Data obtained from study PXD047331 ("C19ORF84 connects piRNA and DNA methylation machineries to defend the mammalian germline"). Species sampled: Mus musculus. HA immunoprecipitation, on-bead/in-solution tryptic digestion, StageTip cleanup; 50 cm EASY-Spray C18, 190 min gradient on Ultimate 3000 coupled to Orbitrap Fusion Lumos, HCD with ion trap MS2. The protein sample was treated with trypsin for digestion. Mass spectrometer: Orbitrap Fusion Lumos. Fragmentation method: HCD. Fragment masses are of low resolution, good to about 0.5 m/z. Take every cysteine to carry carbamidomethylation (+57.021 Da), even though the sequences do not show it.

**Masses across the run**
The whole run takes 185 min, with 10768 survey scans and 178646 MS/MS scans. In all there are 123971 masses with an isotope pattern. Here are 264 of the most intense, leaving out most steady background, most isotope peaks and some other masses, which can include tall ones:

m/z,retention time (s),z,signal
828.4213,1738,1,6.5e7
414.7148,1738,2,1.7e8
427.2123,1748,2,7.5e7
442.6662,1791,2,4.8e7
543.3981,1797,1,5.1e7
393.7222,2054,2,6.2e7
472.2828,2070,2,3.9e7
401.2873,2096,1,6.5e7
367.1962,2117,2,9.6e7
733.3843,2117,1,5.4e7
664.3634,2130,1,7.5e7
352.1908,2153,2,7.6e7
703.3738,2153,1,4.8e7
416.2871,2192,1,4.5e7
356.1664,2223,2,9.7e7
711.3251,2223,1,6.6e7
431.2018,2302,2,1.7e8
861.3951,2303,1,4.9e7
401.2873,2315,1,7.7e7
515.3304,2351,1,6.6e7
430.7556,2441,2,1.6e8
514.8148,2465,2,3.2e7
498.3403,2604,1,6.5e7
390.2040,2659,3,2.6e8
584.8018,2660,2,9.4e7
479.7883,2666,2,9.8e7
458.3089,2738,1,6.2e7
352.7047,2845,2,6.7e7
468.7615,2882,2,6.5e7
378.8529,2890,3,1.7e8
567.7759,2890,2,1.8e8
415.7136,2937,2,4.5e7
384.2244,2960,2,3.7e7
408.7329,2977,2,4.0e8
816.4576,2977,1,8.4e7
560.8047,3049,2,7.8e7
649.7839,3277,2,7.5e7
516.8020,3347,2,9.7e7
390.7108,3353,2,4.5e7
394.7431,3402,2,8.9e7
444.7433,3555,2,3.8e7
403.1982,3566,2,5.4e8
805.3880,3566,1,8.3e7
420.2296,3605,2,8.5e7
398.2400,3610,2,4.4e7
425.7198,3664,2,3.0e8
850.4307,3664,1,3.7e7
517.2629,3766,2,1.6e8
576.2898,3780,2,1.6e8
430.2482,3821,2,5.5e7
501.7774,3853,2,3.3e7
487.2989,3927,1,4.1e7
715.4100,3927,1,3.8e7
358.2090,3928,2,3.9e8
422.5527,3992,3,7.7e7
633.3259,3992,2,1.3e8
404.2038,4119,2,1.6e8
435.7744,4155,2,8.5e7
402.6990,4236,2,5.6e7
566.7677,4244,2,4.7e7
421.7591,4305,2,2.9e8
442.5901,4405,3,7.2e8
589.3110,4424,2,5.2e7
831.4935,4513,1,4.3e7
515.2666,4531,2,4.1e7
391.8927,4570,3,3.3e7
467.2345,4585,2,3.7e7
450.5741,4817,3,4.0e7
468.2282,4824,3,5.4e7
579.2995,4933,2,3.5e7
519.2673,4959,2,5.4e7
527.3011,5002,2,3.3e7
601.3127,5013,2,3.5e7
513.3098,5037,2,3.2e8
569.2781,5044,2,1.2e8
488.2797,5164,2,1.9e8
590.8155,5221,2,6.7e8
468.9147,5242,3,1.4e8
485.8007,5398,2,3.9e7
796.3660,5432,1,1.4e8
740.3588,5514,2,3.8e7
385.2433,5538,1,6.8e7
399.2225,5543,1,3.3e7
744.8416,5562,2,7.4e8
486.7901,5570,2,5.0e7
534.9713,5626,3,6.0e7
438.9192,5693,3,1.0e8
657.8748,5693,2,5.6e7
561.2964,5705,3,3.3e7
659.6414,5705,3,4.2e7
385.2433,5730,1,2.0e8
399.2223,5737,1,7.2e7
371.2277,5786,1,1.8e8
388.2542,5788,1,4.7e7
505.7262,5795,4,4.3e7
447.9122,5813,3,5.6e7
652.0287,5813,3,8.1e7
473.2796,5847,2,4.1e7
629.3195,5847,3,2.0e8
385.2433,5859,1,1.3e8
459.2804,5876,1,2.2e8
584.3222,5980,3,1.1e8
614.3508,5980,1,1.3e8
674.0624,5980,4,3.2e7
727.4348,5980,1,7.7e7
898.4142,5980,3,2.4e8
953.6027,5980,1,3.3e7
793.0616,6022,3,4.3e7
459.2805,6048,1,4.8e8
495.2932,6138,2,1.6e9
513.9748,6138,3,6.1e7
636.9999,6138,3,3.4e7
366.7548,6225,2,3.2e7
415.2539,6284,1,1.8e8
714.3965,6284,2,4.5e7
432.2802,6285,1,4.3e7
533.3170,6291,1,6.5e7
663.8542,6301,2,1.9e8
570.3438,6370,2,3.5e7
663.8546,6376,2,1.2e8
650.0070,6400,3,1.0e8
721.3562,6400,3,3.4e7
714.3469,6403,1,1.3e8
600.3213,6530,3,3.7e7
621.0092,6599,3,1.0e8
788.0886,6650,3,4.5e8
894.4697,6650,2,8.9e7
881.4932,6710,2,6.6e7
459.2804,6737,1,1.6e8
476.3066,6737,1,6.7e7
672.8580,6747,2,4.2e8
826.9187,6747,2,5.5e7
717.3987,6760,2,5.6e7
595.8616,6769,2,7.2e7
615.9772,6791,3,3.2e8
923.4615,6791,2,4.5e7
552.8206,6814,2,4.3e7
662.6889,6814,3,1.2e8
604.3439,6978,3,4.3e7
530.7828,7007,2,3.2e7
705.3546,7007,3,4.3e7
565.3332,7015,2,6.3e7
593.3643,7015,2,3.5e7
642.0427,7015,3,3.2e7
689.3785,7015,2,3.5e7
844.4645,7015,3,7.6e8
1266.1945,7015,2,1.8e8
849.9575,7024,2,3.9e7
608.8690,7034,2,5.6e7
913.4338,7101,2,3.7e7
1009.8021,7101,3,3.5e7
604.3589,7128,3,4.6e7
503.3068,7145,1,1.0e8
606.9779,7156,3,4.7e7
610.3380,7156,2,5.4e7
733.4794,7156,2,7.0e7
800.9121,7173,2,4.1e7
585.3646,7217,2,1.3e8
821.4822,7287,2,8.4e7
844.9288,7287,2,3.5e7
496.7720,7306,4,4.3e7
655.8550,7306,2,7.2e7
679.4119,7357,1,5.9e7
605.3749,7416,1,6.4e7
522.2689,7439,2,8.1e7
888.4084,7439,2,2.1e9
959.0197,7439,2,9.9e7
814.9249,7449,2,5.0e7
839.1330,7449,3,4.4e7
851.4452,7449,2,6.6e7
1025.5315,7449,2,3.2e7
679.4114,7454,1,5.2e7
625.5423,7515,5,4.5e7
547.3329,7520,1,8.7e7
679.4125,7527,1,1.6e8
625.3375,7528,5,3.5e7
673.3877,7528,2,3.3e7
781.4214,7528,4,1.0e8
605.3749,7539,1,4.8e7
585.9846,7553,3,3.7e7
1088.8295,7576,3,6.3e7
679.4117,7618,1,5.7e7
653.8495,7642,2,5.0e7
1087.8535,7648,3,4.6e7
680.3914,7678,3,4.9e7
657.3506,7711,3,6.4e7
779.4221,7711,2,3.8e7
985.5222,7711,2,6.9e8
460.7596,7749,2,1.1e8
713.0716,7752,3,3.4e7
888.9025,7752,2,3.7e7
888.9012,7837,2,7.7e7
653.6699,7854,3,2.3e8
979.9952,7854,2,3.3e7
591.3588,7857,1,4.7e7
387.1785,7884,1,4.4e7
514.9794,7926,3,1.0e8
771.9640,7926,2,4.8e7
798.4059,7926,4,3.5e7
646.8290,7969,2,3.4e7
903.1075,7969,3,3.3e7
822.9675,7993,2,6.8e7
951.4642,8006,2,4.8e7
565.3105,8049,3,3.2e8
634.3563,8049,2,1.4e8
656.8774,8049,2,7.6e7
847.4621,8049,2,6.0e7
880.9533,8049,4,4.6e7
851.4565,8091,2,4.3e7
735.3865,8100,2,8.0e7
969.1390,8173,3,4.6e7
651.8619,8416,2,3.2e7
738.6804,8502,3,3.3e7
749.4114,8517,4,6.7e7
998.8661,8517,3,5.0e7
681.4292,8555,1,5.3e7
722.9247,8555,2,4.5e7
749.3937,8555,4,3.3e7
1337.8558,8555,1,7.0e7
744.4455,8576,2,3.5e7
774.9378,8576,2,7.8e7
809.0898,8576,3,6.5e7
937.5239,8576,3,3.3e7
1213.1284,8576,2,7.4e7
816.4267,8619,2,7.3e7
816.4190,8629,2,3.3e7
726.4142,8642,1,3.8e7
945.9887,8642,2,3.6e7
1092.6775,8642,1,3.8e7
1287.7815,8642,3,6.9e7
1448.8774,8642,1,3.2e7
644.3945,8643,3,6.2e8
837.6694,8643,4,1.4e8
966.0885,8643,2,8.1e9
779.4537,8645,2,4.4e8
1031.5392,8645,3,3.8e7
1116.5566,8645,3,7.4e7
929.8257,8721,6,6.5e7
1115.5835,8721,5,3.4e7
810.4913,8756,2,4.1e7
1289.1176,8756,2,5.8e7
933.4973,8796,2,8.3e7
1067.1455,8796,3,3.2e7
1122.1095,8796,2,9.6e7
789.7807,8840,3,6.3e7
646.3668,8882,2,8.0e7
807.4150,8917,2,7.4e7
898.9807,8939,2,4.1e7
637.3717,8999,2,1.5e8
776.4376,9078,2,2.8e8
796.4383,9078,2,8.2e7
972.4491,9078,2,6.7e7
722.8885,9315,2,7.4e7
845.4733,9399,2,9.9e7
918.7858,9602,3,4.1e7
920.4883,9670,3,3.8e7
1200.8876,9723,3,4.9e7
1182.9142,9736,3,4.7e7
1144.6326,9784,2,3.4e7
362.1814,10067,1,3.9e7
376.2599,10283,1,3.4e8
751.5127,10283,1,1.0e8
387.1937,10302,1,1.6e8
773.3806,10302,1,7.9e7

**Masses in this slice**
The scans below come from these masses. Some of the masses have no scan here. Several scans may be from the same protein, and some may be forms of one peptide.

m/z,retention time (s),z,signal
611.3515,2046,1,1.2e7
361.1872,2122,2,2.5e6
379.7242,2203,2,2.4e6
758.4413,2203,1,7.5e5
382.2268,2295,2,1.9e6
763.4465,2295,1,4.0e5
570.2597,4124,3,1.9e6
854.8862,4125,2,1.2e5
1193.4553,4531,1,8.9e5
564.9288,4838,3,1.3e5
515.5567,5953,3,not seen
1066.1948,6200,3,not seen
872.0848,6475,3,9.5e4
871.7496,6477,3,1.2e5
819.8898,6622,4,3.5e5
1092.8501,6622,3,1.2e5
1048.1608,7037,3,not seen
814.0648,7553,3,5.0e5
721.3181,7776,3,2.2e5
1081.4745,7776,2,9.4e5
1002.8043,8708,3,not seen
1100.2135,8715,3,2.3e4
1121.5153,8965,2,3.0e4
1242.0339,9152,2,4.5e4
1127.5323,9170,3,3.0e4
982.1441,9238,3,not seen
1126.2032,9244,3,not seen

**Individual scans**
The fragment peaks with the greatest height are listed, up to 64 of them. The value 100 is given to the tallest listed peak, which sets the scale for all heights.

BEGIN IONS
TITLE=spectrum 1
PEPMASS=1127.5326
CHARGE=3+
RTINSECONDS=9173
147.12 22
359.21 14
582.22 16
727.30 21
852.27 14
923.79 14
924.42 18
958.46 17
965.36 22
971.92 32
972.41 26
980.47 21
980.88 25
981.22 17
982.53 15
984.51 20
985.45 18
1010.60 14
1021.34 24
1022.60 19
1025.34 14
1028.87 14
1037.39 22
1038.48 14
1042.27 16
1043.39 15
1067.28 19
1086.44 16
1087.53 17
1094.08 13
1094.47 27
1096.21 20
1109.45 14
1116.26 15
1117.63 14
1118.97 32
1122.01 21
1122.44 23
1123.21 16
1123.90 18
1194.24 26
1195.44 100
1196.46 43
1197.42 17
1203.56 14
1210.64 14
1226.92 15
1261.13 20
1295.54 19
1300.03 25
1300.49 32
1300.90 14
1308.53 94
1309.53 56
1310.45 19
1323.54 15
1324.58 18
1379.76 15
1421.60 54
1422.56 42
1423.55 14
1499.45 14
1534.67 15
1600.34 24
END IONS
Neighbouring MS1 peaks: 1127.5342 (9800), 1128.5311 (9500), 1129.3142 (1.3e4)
Fragment annotation: 965.36 (y_8), 1094.47 (y_9 +E), 1195.44 (y_10 +T), 1308.53 (y_11 +L), 1421.60 (y_12 +L), 1534.67 (y_13 +L), 1086.44 (y_18^2+), 1210.64 (b_9), 923.79 (b_14^2+), 980.88 (b_15^2+ +L), 1037.39 (b_16^2+ +L), 971.92 (b_15-18^2+ or b_15-17^2+), 1323.54 (b_10 or b_21^2+), 1196.46 (y_10 isotope), 1309.53 (y_11 isotope), 1422.56 (y_12 isotope)
Top candidate: QESQRPFFW[Trp->Kynurenin]IFM[Oxidation]DNLLLTEDDQETTTR [doubtful, 35%]
Protein: DNA (cytosine-5)-methyltransferase 3-like (Dnmt3l, Q9CWR8), if the peptide is right

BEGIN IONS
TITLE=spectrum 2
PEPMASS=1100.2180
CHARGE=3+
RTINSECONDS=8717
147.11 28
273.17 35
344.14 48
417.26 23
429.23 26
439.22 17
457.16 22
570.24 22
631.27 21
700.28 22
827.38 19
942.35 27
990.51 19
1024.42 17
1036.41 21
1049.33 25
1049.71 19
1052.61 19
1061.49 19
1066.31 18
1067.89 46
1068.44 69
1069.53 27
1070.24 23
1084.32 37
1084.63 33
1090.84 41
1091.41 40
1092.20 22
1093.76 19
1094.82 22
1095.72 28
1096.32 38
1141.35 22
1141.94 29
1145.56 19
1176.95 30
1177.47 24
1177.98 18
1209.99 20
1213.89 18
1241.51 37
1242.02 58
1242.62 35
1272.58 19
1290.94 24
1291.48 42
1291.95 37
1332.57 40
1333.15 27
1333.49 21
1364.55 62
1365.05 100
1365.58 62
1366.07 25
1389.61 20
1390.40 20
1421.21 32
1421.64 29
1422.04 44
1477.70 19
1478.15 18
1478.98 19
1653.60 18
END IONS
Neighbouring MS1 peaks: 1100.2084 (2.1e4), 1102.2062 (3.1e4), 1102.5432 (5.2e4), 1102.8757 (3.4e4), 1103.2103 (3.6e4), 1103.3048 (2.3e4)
Fragment annotation: 147.11 (y_1 +K), 631.27 (y_5), 1653.60 (y_14), 827.38 (y_14^2+), 1068.44 (y_18^2+), 1141.94 (y_19^2+ +F), 1176.95 (y_20^2+ +A), 1242.02 (y_21^2+ +E), 1291.48 (y_22^2+ +V), 1365.05 (y_23^2+ +F), 1421.21 (y_24^2+ +L), 1477.70 (y_25^2+ +L), 273.17 (b_3 +SNA), 344.14 (b_4 +A), 457.16 (b_5 +L), 570.24 (b_6 +L), 1052.61 (b_19^2+), 439.22 (b_5-18), 700.28 (b_7-17), 1145.56 (b_11-18), 429.23 (a_5)
Top candidate: SNAALLFVEAFPIRDPNFTATEM[Oxidation]DNEIQK with an M+1 precursor [fairly confident, 90%]
Protein: Condensin-2 complex subunit G2 (Ncapg2, Q6DFV1)

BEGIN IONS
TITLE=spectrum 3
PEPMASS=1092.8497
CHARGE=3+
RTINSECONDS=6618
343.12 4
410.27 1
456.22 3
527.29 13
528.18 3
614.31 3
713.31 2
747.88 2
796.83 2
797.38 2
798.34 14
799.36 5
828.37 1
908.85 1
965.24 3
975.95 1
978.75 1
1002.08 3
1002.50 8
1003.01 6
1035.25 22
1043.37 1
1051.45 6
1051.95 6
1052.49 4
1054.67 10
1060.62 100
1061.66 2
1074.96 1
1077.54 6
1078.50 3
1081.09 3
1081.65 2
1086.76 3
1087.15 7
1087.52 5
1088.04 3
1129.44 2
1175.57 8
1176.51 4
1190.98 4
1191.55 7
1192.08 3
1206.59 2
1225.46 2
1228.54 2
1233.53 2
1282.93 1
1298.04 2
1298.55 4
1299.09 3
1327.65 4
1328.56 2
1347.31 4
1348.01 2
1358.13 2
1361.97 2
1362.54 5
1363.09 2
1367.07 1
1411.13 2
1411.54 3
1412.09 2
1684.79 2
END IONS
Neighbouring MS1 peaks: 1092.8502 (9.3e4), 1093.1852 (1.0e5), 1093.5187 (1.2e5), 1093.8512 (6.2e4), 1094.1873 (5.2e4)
Fragment annotation: 527.29 (y_5), 614.31 (y_6 +S), 798.34 (y_8 +PS), 965.24 (y_9 +S[Phospho]), 1175.57 (y_11 +PL), 1347.31 (y_24^2+), 343.12 (b_4), 456.22 (b_5 +L), 828.37 (b_8 +KED), 1228.54 (b_12), 1327.65 (b_13 +V), 1684.79 (b_16 +LED), 1051.95 (b_19^2+ +CKE), 1077.54 (y_11-98), 1206.59 (y_12-98), 1298.55 (y_24-98^2+), 1191.55 (b_22-98^2+), 1035.25 (y_28^3+ or b_29^3+), 1060.62 (precursor-98^3+), 528.18 (y_5 isotope), 799.36 (y_8 isotope), 1176.51 (y_11 isotope), 1328.56 (b_13 isotope)
Top candidate: SSPALKEDSVDVVLEDCKEPLS[Phospho]PSSPPTGR [confident, 98%]
Protein: DNA (cytosine-5)-methyltransferase 3-like (Dnmt3l, Q9CWR8)

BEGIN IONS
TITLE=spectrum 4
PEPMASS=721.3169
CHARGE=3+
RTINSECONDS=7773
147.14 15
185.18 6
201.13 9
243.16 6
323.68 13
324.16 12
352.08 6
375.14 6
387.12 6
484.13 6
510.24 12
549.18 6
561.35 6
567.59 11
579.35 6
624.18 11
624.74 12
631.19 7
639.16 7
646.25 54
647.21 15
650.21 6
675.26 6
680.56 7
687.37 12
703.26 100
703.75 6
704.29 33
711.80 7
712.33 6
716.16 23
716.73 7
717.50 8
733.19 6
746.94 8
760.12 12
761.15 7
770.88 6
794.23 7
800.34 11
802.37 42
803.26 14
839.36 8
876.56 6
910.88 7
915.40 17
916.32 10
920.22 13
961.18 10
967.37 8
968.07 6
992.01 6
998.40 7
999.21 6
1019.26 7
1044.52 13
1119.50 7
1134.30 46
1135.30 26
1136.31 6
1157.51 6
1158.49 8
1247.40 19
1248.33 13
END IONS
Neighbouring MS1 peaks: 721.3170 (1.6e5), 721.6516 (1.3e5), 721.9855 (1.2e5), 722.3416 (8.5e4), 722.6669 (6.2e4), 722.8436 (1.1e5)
Fragment annotation: 549.18 (y_5), 646.25 (y_6 +P), 323.68 (y_6^2+), 703.26 (y_7 +G), 352.08 (y_7^2+), 802.37 (y_8 +V), 915.40 (y_9 +L), 484.13 (b_3 +CYC), 631.19 (b_4 +F), 760.12 (b_5 +E), 920.22 (b_6 +C), 1019.26 (b_7 +V), 510.24 (b_7^2+), 1134.30 (b_8 +D), 567.59 (b_8^2+), 1247.40 (b_9 +I), 624.18 (b_9^2+), 910.88 (y_16-18^2+), 647.21 (y_6 isotope), 761.15 (b_5 isotope), 803.26 (y_8 isotope), 916.32 (y_9 isotope), 1135.30 (b_8 isotope), 1248.33 (b_9 isotope)
Top candidate: CYCFECVDILVGPGTSER [confident, 99%]
Protein: DNA (cytosine-5)-methyltransferase 3-like (Dnmt3l, Q9CWR8)

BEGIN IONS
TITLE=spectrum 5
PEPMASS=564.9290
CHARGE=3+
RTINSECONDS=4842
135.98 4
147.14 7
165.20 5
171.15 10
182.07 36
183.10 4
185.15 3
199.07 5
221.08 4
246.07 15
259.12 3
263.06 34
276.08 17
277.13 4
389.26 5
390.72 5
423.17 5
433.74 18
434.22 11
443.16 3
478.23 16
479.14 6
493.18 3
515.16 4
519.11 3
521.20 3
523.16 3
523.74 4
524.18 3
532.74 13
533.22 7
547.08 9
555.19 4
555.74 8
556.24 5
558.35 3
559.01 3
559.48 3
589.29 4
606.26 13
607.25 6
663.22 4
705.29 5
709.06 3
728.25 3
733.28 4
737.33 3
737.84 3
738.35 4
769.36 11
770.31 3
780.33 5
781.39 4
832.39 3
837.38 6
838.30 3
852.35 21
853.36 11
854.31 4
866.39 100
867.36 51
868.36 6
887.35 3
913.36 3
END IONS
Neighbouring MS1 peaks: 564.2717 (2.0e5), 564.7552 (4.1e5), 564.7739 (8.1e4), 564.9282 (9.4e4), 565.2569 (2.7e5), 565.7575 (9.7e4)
Fragment annotation: 147.14 (y_1 +K), 423.17 (y_3 +IY), 780.33 (y_6 +PME), 837.38 (y_7 +G), 737.84 (y_13^2+), 728.25 (b_6), 913.36 (b_9 +GAG), 135.98 (imm. Y)
Top candidate: AFHDQEGAGPMEIYK [fairly confident, 90%]
Protein: DNA (cytosine-5)-methyltransferase 3-like (Dnmt3l, Q9CWR8)

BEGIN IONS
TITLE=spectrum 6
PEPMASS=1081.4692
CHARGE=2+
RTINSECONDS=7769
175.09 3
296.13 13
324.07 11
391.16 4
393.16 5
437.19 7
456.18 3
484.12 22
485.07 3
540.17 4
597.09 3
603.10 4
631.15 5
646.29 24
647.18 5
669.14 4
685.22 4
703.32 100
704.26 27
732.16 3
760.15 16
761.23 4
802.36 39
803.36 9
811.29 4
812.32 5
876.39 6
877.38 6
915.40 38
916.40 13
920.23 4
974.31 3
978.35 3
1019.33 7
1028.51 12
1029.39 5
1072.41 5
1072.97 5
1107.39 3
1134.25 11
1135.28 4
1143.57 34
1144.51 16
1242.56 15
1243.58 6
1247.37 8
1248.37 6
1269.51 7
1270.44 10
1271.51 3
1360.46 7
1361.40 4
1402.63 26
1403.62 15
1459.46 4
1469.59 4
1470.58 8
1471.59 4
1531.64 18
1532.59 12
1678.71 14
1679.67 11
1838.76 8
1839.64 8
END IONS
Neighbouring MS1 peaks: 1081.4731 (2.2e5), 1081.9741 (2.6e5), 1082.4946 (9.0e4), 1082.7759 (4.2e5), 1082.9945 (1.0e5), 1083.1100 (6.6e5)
Same neutral mass as scan 4, in a different charge state and at about the same time. Shared peaks include that scan's b_6, b_7, b_8, b_9, y_6, y_7, y_8 and y_9.
Fragment annotation: 175.09 (y_1 +R), 391.16 (y_3 +SE), 646.29 (y_6 +PGT), 703.32 (y_7 +G), 802.36 (y_8 +V), 915.40 (y_9 +L), 1028.51 (y_10 +I), 1143.57 (y_11 +D), 1242.56 (y_12 +V), 1402.63 (y_13 +C), 1531.64 (y_14 +E), 1678.71 (y_15 +F), 1838.76 (y_16 +C), 324.07 (b_2 +CY), 484.12 (b_3 +C), 631.15 (b_4 +F), 760.15 (b_5 +E), 920.23 (b_6 +C), 1019.33 (b_7 +V), 1134.25 (b_8 +D), 1247.37 (b_9 +I), 1360.46 (b_10 +L), 1459.46 (b_11 +V), 685.22 (y_7-18), 296.13 (a_2), 456.18 (a_3), 603.10 (a_4), 732.16 (a_5), 1072.41 (precursor-18^2+), 485.07 (b_3 isotope), 647.18 (y_6 isotope), 704.26 (y_7 isotope), 761.23 (b_5 isotope), 803.36 (y_8 isotope), 916.40 (y_9 isotope), 1029.39 (y_10 isotope), 1135.28 (b_8 isotope), 1144.51 (y_11 isotope), 1243.58 (y_12 isotope), 1248.37 (b_9 isotope), 1361.40 (b_10 isotope), 1403.62 (y_13 isotope), 1532.59 (y_14 isotope), 1679.67 (y_15 isotope), 1839.64 (y_16 isotope)
Top candidate: CYCFECVDILVGPGTSER [confident, 99%]
Protein: DNA (cytosine-5)-methyltransferase 3-like (Dnmt3l, Q9CWR8)

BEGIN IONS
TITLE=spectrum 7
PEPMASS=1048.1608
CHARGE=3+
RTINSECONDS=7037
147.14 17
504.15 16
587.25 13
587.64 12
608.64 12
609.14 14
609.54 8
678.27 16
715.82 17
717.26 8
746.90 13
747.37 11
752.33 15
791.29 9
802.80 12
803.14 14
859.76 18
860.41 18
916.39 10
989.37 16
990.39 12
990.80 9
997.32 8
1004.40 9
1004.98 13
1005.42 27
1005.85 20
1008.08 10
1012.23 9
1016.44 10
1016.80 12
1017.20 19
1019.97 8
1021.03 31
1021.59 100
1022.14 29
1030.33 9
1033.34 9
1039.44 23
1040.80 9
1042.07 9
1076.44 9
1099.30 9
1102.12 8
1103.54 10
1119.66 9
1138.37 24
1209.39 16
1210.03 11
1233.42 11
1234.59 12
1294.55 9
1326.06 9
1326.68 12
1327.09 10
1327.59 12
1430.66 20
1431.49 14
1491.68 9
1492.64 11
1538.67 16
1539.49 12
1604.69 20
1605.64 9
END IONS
Fragment annotation: 147.14 (y_1 +K), 678.27 (y_6), 791.29 (y_7 +L), 1119.66 (y_10 +QSL), 1604.69 (y_15), 803.14 (y_15^2+), 1005.42 (b_9), 1538.67 (b_14), 1076.44 (b_20^2+), 1233.42 (b_23^2+ +SLL), 1327.59 (b_25^2+ +TS), 1539.49 (b_14 isotope), 1605.64 (y_15 isotope)
Top candidate: GDPEPPDHCLFSSVPEASTQSLLTSQSQK [fairly confident, 90%]
Protein: Mediator of DNA damage checkpoint protein 1 (Mdc1, Q5PSV9)

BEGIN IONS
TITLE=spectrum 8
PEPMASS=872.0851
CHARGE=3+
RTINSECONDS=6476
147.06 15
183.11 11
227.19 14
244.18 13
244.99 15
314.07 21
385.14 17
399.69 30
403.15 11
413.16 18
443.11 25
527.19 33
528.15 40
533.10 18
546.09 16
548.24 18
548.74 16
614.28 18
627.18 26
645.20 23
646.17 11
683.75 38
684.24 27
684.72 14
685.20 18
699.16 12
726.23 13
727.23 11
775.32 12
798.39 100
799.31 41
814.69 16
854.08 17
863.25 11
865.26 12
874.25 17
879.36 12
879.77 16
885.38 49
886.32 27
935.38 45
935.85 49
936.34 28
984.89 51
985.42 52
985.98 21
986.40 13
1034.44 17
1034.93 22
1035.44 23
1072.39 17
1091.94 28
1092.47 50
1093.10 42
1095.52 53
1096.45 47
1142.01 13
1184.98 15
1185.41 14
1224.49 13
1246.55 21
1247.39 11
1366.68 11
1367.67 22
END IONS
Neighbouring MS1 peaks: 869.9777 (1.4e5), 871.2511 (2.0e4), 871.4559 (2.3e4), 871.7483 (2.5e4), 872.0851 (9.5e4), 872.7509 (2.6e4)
Fragment annotation: 527.19 (y_5), 614.28 (y_6 +S), 798.39 (y_8 +PS), 399.69 (y_8^2+), 885.38 (y_9 +S), 1095.52 (y_11 +PL), 548.24 (y_11^2+), 1224.49 (y_12 +E), 814.69 (y_15^2+ +DCK), 879.36 (y_16^2+ +E), 935.85 (y_17^2+ +L), 985.42 (y_18^2+ +V), 1034.44 (y_19^2+ +V), 1091.94 (y_20^2+ +D), 1142.01 (y_21^2+ +V), 1184.98 (y_22^2+ +S), 244.99 (b_2 +ED), 546.09 (b_5 +SVD), 645.20 (b_6 +V), 314.07 (b_3-18), 528.15 (b_5-18), 627.18 (b_6-18), 726.23 (b_7-18), 403.15 (a_4), 413.16 (b_4-18 or y_4-17), 1035.44 (b_19-17^2+ or b_19-18^2+), 646.17 (b_6 isotope), 799.31 (y_8 isotope), 886.32 (y_9 isotope)
Top candidate: EDSVDVVLEDCKEPLSPSSPPTGR with an M+1 precursor [confident, 99%]
Protein: DNA (cytosine-5)-methyltransferase 3-like (Dnmt3l, Q9CWR8)

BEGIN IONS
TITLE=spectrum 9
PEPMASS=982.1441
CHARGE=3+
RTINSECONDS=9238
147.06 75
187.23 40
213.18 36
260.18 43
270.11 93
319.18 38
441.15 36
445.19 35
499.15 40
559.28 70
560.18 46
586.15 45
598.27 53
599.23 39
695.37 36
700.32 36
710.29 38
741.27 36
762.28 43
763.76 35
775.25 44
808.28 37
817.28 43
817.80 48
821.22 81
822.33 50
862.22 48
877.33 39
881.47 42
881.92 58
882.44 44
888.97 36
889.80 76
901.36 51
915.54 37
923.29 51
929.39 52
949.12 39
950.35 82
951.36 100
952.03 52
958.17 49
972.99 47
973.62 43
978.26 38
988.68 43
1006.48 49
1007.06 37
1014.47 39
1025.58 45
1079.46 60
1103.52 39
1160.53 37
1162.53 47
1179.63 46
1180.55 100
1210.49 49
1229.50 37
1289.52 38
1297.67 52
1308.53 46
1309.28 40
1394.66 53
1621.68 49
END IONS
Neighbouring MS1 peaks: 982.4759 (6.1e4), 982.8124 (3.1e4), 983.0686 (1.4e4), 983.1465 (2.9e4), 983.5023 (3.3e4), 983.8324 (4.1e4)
Fragment annotation: 147.06 (y_1 +K), 260.18 (y_2 +L), 445.19 (y_4 +GQ), 559.28 (y_5 +N), 950.35 (y_8 +EYV), 1079.46 (y_9 +E), 1180.55 (y_10 +T), 1308.53 (y_11 +Q), 1621.68 (y_14 +ALE), 270.11 (b_3 +GVL), 1210.49 (b_11), 1394.66 (y_24^2+ or b_13)
Top candidate: GVLACLDGYM[Oxidation]NIALEQTEEYVNGQLK [confident, 99%]
Protein: U6 snRNA-associated Sm-like protein LSm6 (Lsm6, P62313)

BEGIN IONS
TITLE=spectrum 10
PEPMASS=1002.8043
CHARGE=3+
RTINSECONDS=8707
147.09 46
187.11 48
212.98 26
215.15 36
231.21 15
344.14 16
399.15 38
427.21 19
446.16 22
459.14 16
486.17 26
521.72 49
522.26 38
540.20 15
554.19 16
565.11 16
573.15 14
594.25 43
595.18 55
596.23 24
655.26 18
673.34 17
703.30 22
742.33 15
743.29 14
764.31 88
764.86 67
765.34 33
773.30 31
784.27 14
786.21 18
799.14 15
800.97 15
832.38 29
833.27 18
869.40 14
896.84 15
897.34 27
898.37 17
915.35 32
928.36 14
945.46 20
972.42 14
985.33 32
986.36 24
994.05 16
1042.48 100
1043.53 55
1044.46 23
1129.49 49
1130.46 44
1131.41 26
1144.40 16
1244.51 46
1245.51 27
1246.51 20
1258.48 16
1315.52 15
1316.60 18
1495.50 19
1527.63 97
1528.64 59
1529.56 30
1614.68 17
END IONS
Fragment annotation: 147.09 (y_1 +K), 446.16 (y_3 +WL), 703.30 (y_5 +EQ), 832.38 (y_6 +E), 945.46 (y_7 +L), 1042.48 (y_8 +P), 521.72 (y_8^2+), 1129.49 (y_9 +S), 1244.51 (y_10 +D), 1315.52 (y_11 +A), 1527.63 (y_13 +PD), 764.31 (y_13^2+), 1614.68 (y_14 +S), 215.15 (b_2 +TL), 344.14 (b_3 +E), 673.34 (b_6 +TLD), 786.21 (b_7 +L), 915.35 (b_8 +E), 928.36 (y_7-17), 427.21 (b_4-18), 540.20 (b_5-18), 655.26 (b_6-18), 897.34 (b_8-18), 187.11 (a_2), 833.27 (y_6 isotope), 898.37 (b_8-18 isotope), 1043.53 (y_8 isotope), 1130.46 (y_9 isotope), 1245.51 (y_10 isotope), 1528.64 (y_13 isotope)
Top candidate: TLETLDLETSDSSSPDADSPLEEQWLK [confident, 99%]
Protein: DNA (cytosine-5)-methyltransferase 3-like (Dnmt3l, Q9CWR8)

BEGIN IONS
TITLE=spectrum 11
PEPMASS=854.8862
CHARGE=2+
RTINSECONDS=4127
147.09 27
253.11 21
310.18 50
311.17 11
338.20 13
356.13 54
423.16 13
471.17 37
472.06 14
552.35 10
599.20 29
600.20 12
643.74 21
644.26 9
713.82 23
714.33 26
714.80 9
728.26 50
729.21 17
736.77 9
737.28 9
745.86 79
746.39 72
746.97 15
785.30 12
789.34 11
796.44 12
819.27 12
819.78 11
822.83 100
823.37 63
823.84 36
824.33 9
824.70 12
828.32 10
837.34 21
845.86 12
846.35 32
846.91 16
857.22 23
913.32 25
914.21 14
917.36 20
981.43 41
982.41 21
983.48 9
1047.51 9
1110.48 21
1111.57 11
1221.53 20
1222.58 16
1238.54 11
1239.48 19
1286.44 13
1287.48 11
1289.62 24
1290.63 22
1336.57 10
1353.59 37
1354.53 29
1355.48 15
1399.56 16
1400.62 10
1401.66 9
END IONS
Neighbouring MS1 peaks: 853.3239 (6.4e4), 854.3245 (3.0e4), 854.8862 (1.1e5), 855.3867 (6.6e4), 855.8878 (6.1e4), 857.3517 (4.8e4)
Compared with scan 5, this peptide measures about 15.99 Da heavier. The peaks in common include that scan's b_6, b_9, y_1 and y_3. Shifted by that mass, divided by the ion's charge: scan 5's y_6 to 796.44, y_13^2+ to 745.86.
Fragment annotation: 147.09 (y_1 +K), 310.18 (y_2 +Y), 423.16 (y_3 +I), 552.35 (y_4 +E), 796.44 (y_6 +PM[Oxidation]), 981.43 (y_9 +GAG), 1110.48 (y_10 +E), 1238.54 (y_11 +Q), 1353.59 (y_12 +D), 745.86 (y_13^2+ +H), 819.27 (y_14^2+ +F), 356.13 (b_3 +AFH), 471.17 (b_4 +D), 599.20 (b_5 +Q), 728.26 (b_6 +E), 785.30 (b_7 +G), 913.32 (b_9 +AG), 1286.44 (b_12 +PM[Oxidation]E), 643.74 (b_12^2+), 1399.56 (b_13 +I), 1221.53 (y_11-17), 1336.57 (y_12-17), 338.20 (b_3-18), 828.32 (a_8), 845.86 (precursor-18^2+), 472.06 (b_4 isotope), 600.20 (b_5 isotope), 729.21 (b_6 isotope), 914.21 (b_9 isotope), 982.41 (y_9 isotope), 1111.57 (y_10 isotope), 1222.58 (y_11-17 isotope), 1287.48 (b_12 isotope), 1354.53 (y_12 isotope), 1400.62 (b_13 isotope)
Top candidate: AFHDQEGAGPM[Oxidation]EIYK [confident, 99%]
Protein: DNA (cytosine-5)-methyltransferase 3-like (Dnmt3l, Q9CWR8)

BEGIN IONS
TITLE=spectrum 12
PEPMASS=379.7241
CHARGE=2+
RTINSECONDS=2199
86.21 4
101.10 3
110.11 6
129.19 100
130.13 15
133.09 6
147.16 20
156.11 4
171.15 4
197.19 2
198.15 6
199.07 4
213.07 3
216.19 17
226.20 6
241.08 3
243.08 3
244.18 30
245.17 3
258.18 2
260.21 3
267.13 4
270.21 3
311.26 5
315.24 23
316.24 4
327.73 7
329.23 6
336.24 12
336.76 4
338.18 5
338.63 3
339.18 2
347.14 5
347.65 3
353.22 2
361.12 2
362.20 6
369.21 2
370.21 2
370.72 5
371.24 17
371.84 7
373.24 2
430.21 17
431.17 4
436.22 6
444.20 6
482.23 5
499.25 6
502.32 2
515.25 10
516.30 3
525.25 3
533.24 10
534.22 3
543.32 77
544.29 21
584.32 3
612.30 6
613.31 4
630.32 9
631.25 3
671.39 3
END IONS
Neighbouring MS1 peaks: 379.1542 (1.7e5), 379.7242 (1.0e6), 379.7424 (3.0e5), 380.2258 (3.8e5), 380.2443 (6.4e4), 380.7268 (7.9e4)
Fragment annotation: 147.16 (y_1 +K), 244.18 (y_2 +P), 315.24 (y_3 +A), 430.21 (y_4 +D), 543.32 (y_5 +L), 671.39 (y_6 +K), 336.24 (y_6^2+), 216.19 (b_2 +SK), 329.23 (b_3 +L), 444.20 (b_4 +D), 515.25 (b_5 +A), 612.30 (b_6 +P), 129.19 (y_1-18), 226.20 (y_2-18), 198.15 (b_2-18), 311.26 (b_3-18), 431.17 (y_4 isotope), 516.30 (b_5 isotope), 544.29 (y_5 isotope)
Top candidate: SKLDAPK [confident, 99%]
Protein: DNA (cytosine-5)-methyltransferase 3-like (Dnmt3l, Q9CWR8)

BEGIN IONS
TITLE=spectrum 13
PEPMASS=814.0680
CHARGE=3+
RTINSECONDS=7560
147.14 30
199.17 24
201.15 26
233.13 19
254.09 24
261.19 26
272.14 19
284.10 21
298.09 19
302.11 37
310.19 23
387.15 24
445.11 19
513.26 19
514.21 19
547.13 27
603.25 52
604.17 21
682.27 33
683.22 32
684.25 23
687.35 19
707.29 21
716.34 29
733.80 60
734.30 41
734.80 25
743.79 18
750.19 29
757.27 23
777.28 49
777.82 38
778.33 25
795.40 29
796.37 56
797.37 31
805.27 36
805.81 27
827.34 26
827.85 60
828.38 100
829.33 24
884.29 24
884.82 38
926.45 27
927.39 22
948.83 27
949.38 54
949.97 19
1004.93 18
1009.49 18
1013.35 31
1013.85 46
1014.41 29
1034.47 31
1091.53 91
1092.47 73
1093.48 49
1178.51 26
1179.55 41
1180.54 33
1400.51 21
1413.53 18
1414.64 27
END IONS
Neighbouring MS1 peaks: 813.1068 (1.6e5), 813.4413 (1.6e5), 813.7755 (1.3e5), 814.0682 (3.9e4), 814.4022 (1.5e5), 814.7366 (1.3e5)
Fragment annotation: 603.25 (y_5), 716.34 (y_6 +L), 733.80 (y_12^2+), 777.28 (y_13^2+ +S), 828.38 (y_14^2+ +T), 884.82 (y_15^2+ +L), 949.38 (y_16^2+ +E), 1013.85 (y_17^2+ +E), 302.11 (b_3 +VSD), 805.27 (b_14^2+), 284.10 (b_3-18), 796.37 (b_14-18^2+), 387.15 (a_4), 604.17 (y_5 isotope)
Top candidate: VSDIEELTSPQCLHDLPPFSR [confident, 99%]
Protein: Condensin-2 complex subunit G2 (Ncapg2, Q6DFV1)

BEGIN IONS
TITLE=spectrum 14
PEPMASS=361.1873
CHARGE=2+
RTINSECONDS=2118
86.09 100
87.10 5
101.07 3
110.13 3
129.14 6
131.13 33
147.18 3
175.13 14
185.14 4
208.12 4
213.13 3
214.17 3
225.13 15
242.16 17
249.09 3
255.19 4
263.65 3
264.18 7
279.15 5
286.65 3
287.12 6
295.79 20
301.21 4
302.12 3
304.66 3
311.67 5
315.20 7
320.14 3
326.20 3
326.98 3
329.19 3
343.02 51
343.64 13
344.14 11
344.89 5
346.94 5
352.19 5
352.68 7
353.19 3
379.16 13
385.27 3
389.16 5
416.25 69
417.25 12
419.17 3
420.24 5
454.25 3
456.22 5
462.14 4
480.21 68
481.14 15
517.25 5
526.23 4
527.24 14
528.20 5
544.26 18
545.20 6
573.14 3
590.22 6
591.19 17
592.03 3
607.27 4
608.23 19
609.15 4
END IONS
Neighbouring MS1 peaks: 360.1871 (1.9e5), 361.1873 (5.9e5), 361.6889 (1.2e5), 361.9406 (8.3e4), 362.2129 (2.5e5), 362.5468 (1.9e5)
Fragment annotation: no assignments
Top candidate: none found

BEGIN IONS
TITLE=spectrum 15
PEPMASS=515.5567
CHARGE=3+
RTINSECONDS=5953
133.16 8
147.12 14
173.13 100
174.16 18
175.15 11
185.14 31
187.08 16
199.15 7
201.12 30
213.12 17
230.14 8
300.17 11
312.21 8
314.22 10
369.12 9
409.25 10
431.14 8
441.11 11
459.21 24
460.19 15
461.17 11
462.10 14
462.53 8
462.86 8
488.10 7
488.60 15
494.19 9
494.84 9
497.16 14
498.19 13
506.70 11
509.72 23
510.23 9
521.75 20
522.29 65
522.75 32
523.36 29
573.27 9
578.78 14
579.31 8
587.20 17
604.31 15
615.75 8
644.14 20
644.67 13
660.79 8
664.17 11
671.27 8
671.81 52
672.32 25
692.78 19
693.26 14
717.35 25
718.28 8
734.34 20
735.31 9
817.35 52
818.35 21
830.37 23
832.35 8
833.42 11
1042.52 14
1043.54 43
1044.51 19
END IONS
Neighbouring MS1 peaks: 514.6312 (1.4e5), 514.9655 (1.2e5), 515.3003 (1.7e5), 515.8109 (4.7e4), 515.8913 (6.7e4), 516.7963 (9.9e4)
Fragment annotation: 312.21 (y_2 +HR), 459.21 (y_3 +F), 587.20 (y_4 +Q), 734.34 (y_5 +F), 522.75 (y_7^2+ +YM[Oxidation]), 615.75 (y_8^2+ +W), 644.14 (y_9^2+ +G), 692.78 (y_10^2+ +P), 462.53 (y_10^3+), 664.17 (b_5), 133.16 (a_1), 441.11 (y_6^2+ or y_3-18), 509.72 (precursor-18^3+), 735.31 (y_5 isotope)
Top candidate: CPGWYM[Oxidation]FQFHR [confident, 99%]
Protein: DNA (cytosine-5)-methyltransferase 3-like (Dnmt3l, Q9CWR8)

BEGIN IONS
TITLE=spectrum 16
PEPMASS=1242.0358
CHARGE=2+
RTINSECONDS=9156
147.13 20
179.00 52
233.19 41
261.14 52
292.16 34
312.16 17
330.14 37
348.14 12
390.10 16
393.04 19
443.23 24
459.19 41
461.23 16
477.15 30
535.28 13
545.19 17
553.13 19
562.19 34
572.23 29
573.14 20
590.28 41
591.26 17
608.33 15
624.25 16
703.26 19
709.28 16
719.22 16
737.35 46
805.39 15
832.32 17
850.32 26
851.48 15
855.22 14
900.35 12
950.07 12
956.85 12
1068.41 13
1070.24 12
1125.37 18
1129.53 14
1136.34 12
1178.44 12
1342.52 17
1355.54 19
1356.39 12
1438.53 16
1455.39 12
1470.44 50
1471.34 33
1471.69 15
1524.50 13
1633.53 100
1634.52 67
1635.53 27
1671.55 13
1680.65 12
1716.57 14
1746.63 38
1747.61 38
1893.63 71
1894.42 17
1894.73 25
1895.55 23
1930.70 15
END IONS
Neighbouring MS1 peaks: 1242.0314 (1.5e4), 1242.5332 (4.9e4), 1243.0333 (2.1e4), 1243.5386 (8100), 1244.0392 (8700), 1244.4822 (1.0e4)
Fragment annotation: 179.00 (y_1 +C), 292.16 (y_2 +I), 393.04 (y_3 +T), 553.13 (y_4 +C), 1068.41 (y_8), 1125.37 (y_9 +G), 1355.54 (y_11 +DD), 1470.44 (y_12 +D), 1633.53 (y_13 +Y), 1746.63 (y_14 +L), 1893.63 (y_15 +F), 261.14 (b_2 +FL), 390.10 (b_3 +E), 477.15 (b_4 +S), 590.28 (b_5 +L), 737.35 (b_6 +F), 850.32 (b_7 +L), 1680.65 (b_14), 1930.70 (b_16 +SY), 459.19 (b_4-18), 572.23 (b_5-18), 719.22 (b_6-18), 832.32 (b_7-18), 233.19 (a_2), 562.19 (a_5), 709.28 (a_6), 591.26 (b_5 isotope), 851.48 (b_7 isotope), 1356.39 (y_11 isotope), 1471.34 (y_12 isotope), 1634.52 (y_13 isotope), 1747.61 (y_14 isotope)
Top candidate: FLESLFLYDDDGHQSYCTIC [confident, 99%]
Protein: DNA (cytosine-5)-methyltransferase 3-like (Dnmt3l, Q9CWR8)

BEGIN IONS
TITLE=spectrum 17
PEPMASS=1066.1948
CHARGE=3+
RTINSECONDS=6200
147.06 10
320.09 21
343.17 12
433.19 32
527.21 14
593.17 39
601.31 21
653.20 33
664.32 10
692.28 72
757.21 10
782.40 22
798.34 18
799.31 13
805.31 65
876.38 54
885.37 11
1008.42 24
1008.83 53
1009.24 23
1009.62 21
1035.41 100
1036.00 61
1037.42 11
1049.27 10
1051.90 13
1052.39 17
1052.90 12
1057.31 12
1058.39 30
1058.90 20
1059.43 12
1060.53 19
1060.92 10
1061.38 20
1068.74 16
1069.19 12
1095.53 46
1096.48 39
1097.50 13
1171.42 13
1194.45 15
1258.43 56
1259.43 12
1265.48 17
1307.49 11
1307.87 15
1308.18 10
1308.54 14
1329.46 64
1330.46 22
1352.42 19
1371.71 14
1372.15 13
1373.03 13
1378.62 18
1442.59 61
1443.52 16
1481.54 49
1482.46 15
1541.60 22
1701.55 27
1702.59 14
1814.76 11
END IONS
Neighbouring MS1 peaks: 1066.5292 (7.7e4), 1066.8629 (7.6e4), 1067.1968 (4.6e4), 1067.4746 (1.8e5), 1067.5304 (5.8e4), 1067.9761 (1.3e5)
Compared with scan 3, this peptide measures about 79.96 Da lighter. Shared peaks include scan 3's b_4, b_19^2+, y_5 and y_8. Shifted by that mass, divided by the ion's charge: scan 3's y_9 to 885.37, y_11 to 1095.53, y_24^2+ to 1307.49.
Fragment annotation: 527.21 (y_5), 798.34 (y_8 +PSS), 885.37 (y_9 +S), 1095.53 (y_11 +PL), 757.21 (y_14^2+ +CKE), 1307.49 (y_24^2+), 1037.42 (y_29^3+), 343.17 (b_4), 664.32 (b_13^2+), 1051.90 (b_19^2+), 147.06 (a_2), 1008.42 (y_28^3+ or b_29^3+), 1060.53 (precursor-18^3+), 1096.48 (y_11 isotope)
Top candidate: SSPALKEDSVDVVLEDCKEPLSPSSPPTGR [fairly confident, 90%]
Protein: DNA (cytosine-5)-methyltransferase 3-like (Dnmt3l, Q9CWR8)

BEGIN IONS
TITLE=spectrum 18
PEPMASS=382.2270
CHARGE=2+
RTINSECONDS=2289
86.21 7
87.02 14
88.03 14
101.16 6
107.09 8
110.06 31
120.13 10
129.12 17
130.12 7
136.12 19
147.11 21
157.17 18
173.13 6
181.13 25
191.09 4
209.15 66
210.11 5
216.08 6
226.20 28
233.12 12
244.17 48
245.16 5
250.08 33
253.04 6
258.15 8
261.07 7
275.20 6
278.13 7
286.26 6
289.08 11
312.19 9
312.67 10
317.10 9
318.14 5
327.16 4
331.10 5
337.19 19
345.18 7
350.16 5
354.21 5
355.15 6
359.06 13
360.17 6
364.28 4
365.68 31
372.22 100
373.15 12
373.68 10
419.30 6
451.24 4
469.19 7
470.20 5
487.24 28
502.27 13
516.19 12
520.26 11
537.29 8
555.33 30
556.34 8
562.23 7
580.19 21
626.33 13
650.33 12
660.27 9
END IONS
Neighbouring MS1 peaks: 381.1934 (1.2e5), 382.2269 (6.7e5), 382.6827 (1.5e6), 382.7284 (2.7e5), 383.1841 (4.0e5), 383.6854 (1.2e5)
Fragment annotation: 147.11 (y_1 +K), 244.17 (y_2 +P), 345.18 (y_3 +T), 555.33 (y_5 +PL), 626.33 (y_6 +A), 209.15 (b_2 +HA), 419.30 (b_4 +PL), 520.26 (b_5 +T), 129.12 (y_1-18), 226.20 (y_2-18), 327.16 (y_3-18), 537.29 (y_5-18), 191.09 (b_2-18), 502.27 (b_5-18), 181.13 (a_2), 86.21 (imm. L/I), 556.34 (y_5 isotope)
Top candidate: HAPLTPK [confident, 99%]
Protein: DNA (cytosine-5)-methyltransferase 3-like (Dnmt3l, Q9CWR8)

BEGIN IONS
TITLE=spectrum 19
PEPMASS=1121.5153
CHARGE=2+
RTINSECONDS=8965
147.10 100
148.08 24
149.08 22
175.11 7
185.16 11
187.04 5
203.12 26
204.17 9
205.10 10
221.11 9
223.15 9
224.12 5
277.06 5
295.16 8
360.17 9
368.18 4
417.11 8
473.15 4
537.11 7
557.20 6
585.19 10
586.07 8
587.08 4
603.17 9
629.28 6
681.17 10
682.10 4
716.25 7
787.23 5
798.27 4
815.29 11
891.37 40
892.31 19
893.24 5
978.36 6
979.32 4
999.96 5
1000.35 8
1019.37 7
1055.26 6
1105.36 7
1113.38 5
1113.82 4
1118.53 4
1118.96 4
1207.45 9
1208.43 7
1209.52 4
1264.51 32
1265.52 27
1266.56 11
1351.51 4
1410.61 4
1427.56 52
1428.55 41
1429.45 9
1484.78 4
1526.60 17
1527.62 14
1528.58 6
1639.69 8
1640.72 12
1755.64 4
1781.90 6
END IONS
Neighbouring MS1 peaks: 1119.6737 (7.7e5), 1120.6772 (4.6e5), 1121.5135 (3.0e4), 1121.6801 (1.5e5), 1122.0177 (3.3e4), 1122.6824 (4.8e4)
Fragment annotation: 175.11 (y_1 +R), 537.11 (y_4 +SCD), 681.17 (y_6 +GS), 891.37 (y_8 +PL), 1019.37 (y_9 +Q), 1207.45 (y_11 +ST), 1264.51 (y_12 +G), 1427.56 (y_13 +Y), 1526.60 (y_14 +V), 1639.69 (y_15 +L), 1000.35 (y_18^2+ +PFD), 603.17 (b_5), 716.25 (b_6 +L), 815.29 (b_7 +V), 978.36 (b_8 +Y), 1351.51 (b_12), 1410.61 (y_13-17), 585.19 (b_5-18), 798.27 (b_7-17), 787.23 (a_7), 682.10 (y_6 isotope), 892.31 (y_8 isotope), 979.32 (b_8 isotope), 1208.43 (y_11 isotope), 1265.52 (y_12 isotope), 1428.55 (y_13 isotope), 1527.62 (y_14 isotope)
Top candidate: WGPFDLVYGSTQPLGSSCDR [confident, 99%]
Protein: DNA (cytosine-5)-methyltransferase 3-like (Dnmt3l, Q9CWR8)

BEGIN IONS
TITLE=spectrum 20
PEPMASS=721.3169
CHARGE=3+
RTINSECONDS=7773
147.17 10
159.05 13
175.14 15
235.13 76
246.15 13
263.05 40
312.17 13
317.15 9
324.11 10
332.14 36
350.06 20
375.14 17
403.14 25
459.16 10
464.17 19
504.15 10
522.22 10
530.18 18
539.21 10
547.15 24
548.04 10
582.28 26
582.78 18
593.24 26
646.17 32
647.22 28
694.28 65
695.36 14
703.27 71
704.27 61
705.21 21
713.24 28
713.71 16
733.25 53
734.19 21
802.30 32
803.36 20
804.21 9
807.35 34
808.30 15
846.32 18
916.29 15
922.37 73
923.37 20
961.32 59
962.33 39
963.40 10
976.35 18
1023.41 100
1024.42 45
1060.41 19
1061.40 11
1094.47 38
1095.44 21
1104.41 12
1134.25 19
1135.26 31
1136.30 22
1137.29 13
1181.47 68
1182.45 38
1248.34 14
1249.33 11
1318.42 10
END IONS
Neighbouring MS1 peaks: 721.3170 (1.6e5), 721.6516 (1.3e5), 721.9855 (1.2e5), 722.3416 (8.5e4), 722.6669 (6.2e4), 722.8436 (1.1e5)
Same precursor as scan 4 and at about the same time. The peaks in common include scan 4's b_8, y_6, y_7 and y_8.
Fragment annotation: 175.14 (y_1 +R), 646.17 (y_6), 703.27 (y_7 +G), 802.30 (y_8 +V), 324.11 (b_2 +CY), 1134.25 (b_8), 807.35 (b_13^2+), 803.36 (y_8 isotope)
Top candidate: CYCFECVDILVGPGTSER [fairly confident, 90%]
Protein: DNA (cytosine-5)-methyltransferase 3-like (Dnmt3l, Q9CWR8)

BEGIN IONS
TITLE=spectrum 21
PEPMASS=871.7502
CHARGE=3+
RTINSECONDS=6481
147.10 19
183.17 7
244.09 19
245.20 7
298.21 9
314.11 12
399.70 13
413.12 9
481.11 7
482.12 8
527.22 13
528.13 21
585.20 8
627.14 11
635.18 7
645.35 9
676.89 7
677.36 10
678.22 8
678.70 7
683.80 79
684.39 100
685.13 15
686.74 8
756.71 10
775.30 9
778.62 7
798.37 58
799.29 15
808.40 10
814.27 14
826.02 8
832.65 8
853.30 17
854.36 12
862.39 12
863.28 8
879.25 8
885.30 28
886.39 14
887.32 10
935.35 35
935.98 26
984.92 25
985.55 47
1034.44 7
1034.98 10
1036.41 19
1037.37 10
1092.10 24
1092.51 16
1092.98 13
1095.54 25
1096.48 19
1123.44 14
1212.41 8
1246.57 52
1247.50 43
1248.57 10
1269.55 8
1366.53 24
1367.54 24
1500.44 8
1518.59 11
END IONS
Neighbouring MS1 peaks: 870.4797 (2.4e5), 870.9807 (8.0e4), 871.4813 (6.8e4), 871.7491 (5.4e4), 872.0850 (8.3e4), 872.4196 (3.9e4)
Against scan 17, this peptide measures about 583.33 Da lighter. Recurring here: that scan's y_5, y_8, y_9 and y_11.
Fragment annotation: 527.22 (y_5), 798.37 (y_8 +PSS), 399.70 (y_8^2+), 885.30 (y_9 +S), 1095.54 (y_11 +PL), 676.89 (y_13^2+ +KE), 756.71 (y_14^2+ +C), 814.27 (y_15^2+ +D), 879.25 (y_16^2+ +E), 935.35 (y_17^2+ +L), 984.92 (y_18^2+ +V), 1034.44 (y_19^2+ +V), 1092.10 (y_20^2+ +D), 645.35 (b_6), 1518.59 (b_13), 808.40 (b_14^2+ +P), 314.11 (b_3-18), 528.13 (b_5-18), 627.14 (b_6-18), 1500.44 (b_13-18), 413.12 (b_4-18 or y_4-17), 799.29 (y_8 isotope), 886.39 (y_9 isotope), 1096.48 (y_11 isotope)
Top candidate: EDSVDVVLEDCKEPLSPSSPPTGR [confident, 99%]
Protein: DNA (cytosine-5)-methyltransferase 3-like (Dnmt3l, Q9CWR8)

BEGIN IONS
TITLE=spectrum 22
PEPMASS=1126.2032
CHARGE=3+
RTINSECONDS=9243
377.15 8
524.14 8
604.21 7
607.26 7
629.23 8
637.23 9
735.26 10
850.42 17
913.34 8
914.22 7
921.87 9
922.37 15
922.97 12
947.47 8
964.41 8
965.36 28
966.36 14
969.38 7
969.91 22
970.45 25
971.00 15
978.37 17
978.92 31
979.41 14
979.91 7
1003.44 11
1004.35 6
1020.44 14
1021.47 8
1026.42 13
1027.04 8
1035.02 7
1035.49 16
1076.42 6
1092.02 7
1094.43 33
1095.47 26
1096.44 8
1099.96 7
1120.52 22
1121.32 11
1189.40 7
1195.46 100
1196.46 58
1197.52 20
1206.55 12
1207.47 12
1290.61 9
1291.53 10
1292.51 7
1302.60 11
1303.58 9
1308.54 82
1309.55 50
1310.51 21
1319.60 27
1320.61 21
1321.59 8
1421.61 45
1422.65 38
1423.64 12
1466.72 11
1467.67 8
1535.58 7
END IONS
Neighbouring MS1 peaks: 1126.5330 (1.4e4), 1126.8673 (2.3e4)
Fragment annotation: 377.15 (y_3 +TTR), 607.26 (y_5 +ET), 735.26 (y_6 +Q), 850.42 (y_7 +D), 965.36 (y_8 +D), 1094.43 (y_9 +E), 1195.46 (y_10 +T), 1308.54 (y_11 +L), 1421.61 (y_12 +L), 629.23 (b_5), 1020.44 (b_8 +PFF), 604.21 (b_9^2+ +W), 1319.60 (b_10 +I), 1466.72 (b_11 +F), 922.37 (b_14^2+ +M[Oxidation]DN), 978.92 (b_15^2+ +L), 1035.49 (b_16^2+ +L), 1092.02 (b_17^2+ +L), 1076.42 (y_9-18), 1290.61 (y_11-18), 1291.53 (y_11-17), 1003.44 (b_8-17), 1189.40 (b_9-17), 1302.60 (b_10-17), 969.38 (b_15-18^2+), 913.34 (b_14-17^2+ or b_14-18^2+), 1026.42 (b_16-17^2+ or b_16-18^2+), 1206.55 (b_9 or b_19^2+), 1120.52 (precursor-18^3+), 966.36 (y_8 isotope), 1004.35 (b_8-17 isotope), 1021.47 (b_8 isotope), 1095.47 (y_9 isotope), 1196.46 (y_10 isotope), 1292.51 (y_11-17 isotope), 1303.58 (b_10-17 isotope), 1309.55 (y_11 isotope), 1320.61 (b_10 isotope), 1422.65 (y_12 isotope), 1467.67 (b_11 isotope)
Top candidate: QESQRPFFWIFM[Oxidation]DNLLLTEDDQETTTR [confident, 99%]
Protein: DNA (cytosine-5)-methyltransferase 3-like (Dnmt3l, Q9CWR8)

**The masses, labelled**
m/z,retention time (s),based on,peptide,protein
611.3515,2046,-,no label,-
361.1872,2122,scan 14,no label,-
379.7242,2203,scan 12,SKLDAPK,Dnmt3l
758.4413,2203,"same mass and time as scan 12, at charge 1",SKLDAPK,Dnmt3l
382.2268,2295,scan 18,HAPLTPK,Dnmt3l
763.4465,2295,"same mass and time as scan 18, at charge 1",HAPLTPK,Dnmt3l
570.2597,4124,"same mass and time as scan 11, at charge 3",AFHDQEGAGPM[Oxidation]EIYK,Dnmt3l
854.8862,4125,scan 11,AFHDQEGAGPM[Oxidation]EIYK,Dnmt3l
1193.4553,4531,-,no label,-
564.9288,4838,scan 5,AFHDQEGAGPMEIYK,Dnmt3l
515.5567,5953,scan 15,CPGWYM[Oxidation]FQFHR,Dnmt3l
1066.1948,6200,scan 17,SSPALKEDSVDVVLEDCKEPLSPSSPPTGR,Dnmt3l
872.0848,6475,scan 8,EDSVDVVLEDCKEPLSPSSPPTGR with an M+1 precursor,Dnmt3l
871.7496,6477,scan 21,EDSVDVVLEDCKEPLSPSSPPTGR,Dnmt3l
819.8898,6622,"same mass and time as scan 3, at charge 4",SSPALKEDSVDVVLEDCKEPLS[Phospho]PSSPPTGR,Dnmt3l
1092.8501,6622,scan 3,SSPALKEDSVDVVLEDCKEPLS[Phospho]PSSPPTGR,Dnmt3l
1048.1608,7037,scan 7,GDPEPPDHCLFSSVPEASTQSLLTSQSQK,Mdc1
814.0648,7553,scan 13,VSDIEELTSPQCLHDLPPFSR,Ncapg2
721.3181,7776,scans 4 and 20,CYCFECVDILVGPGTSER,Dnmt3l
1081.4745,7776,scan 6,CYCFECVDILVGPGTSER,Dnmt3l
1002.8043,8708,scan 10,TLETLDLETSDSSSPDADSPLEEQWLK,Dnmt3l
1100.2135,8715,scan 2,SNAALLFVEAFPIRDPNFTATEM[Oxidation]DNEIQK with an M+1 precursor,Ncapg2
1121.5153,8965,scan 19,WGPFDLVYGSTQPLGSSCDR,Dnmt3l
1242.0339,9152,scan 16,FLESLFLYDDDGHQSYCTIC,Dnmt3l
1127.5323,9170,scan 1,QESQRPFFW[Trp->Kynurenin]IFM[Oxidation]DNLLLTEDDQETTTR (only a guess),"Dnmt3l, if the peptide is right"
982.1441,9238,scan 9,GVLACLDGYM[Oxidation]NIALEQTEEYVNGQLK,Lsm6
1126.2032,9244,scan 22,QESQRPFFWIFM[Oxidation]DNLLLTEDDQETTTR,Dnmt3l

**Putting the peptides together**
- Scans 2 and 13: 2 peptides of Condensin-2 complex subunit G2 (Ncapg2, Q6DFV1). These scans cover residues 347-375 and 1021-1041 of its 1138 residues.
- Scans 3, 4, 5, 6, 8, 10, 11, 12, 15, 16, 17, 18, 19, 20, 21 and 22: 11 peptides of DNA (cytosine-5)-methyltransferase 3-like (Dnmt3l, Q9CWR8). These scans cover residues 13-69, 114-133, 150-167, 200-214, 271-301, 310-336, 370-376 and 389-395 of its 421 residues. Scan 1 may belong here too.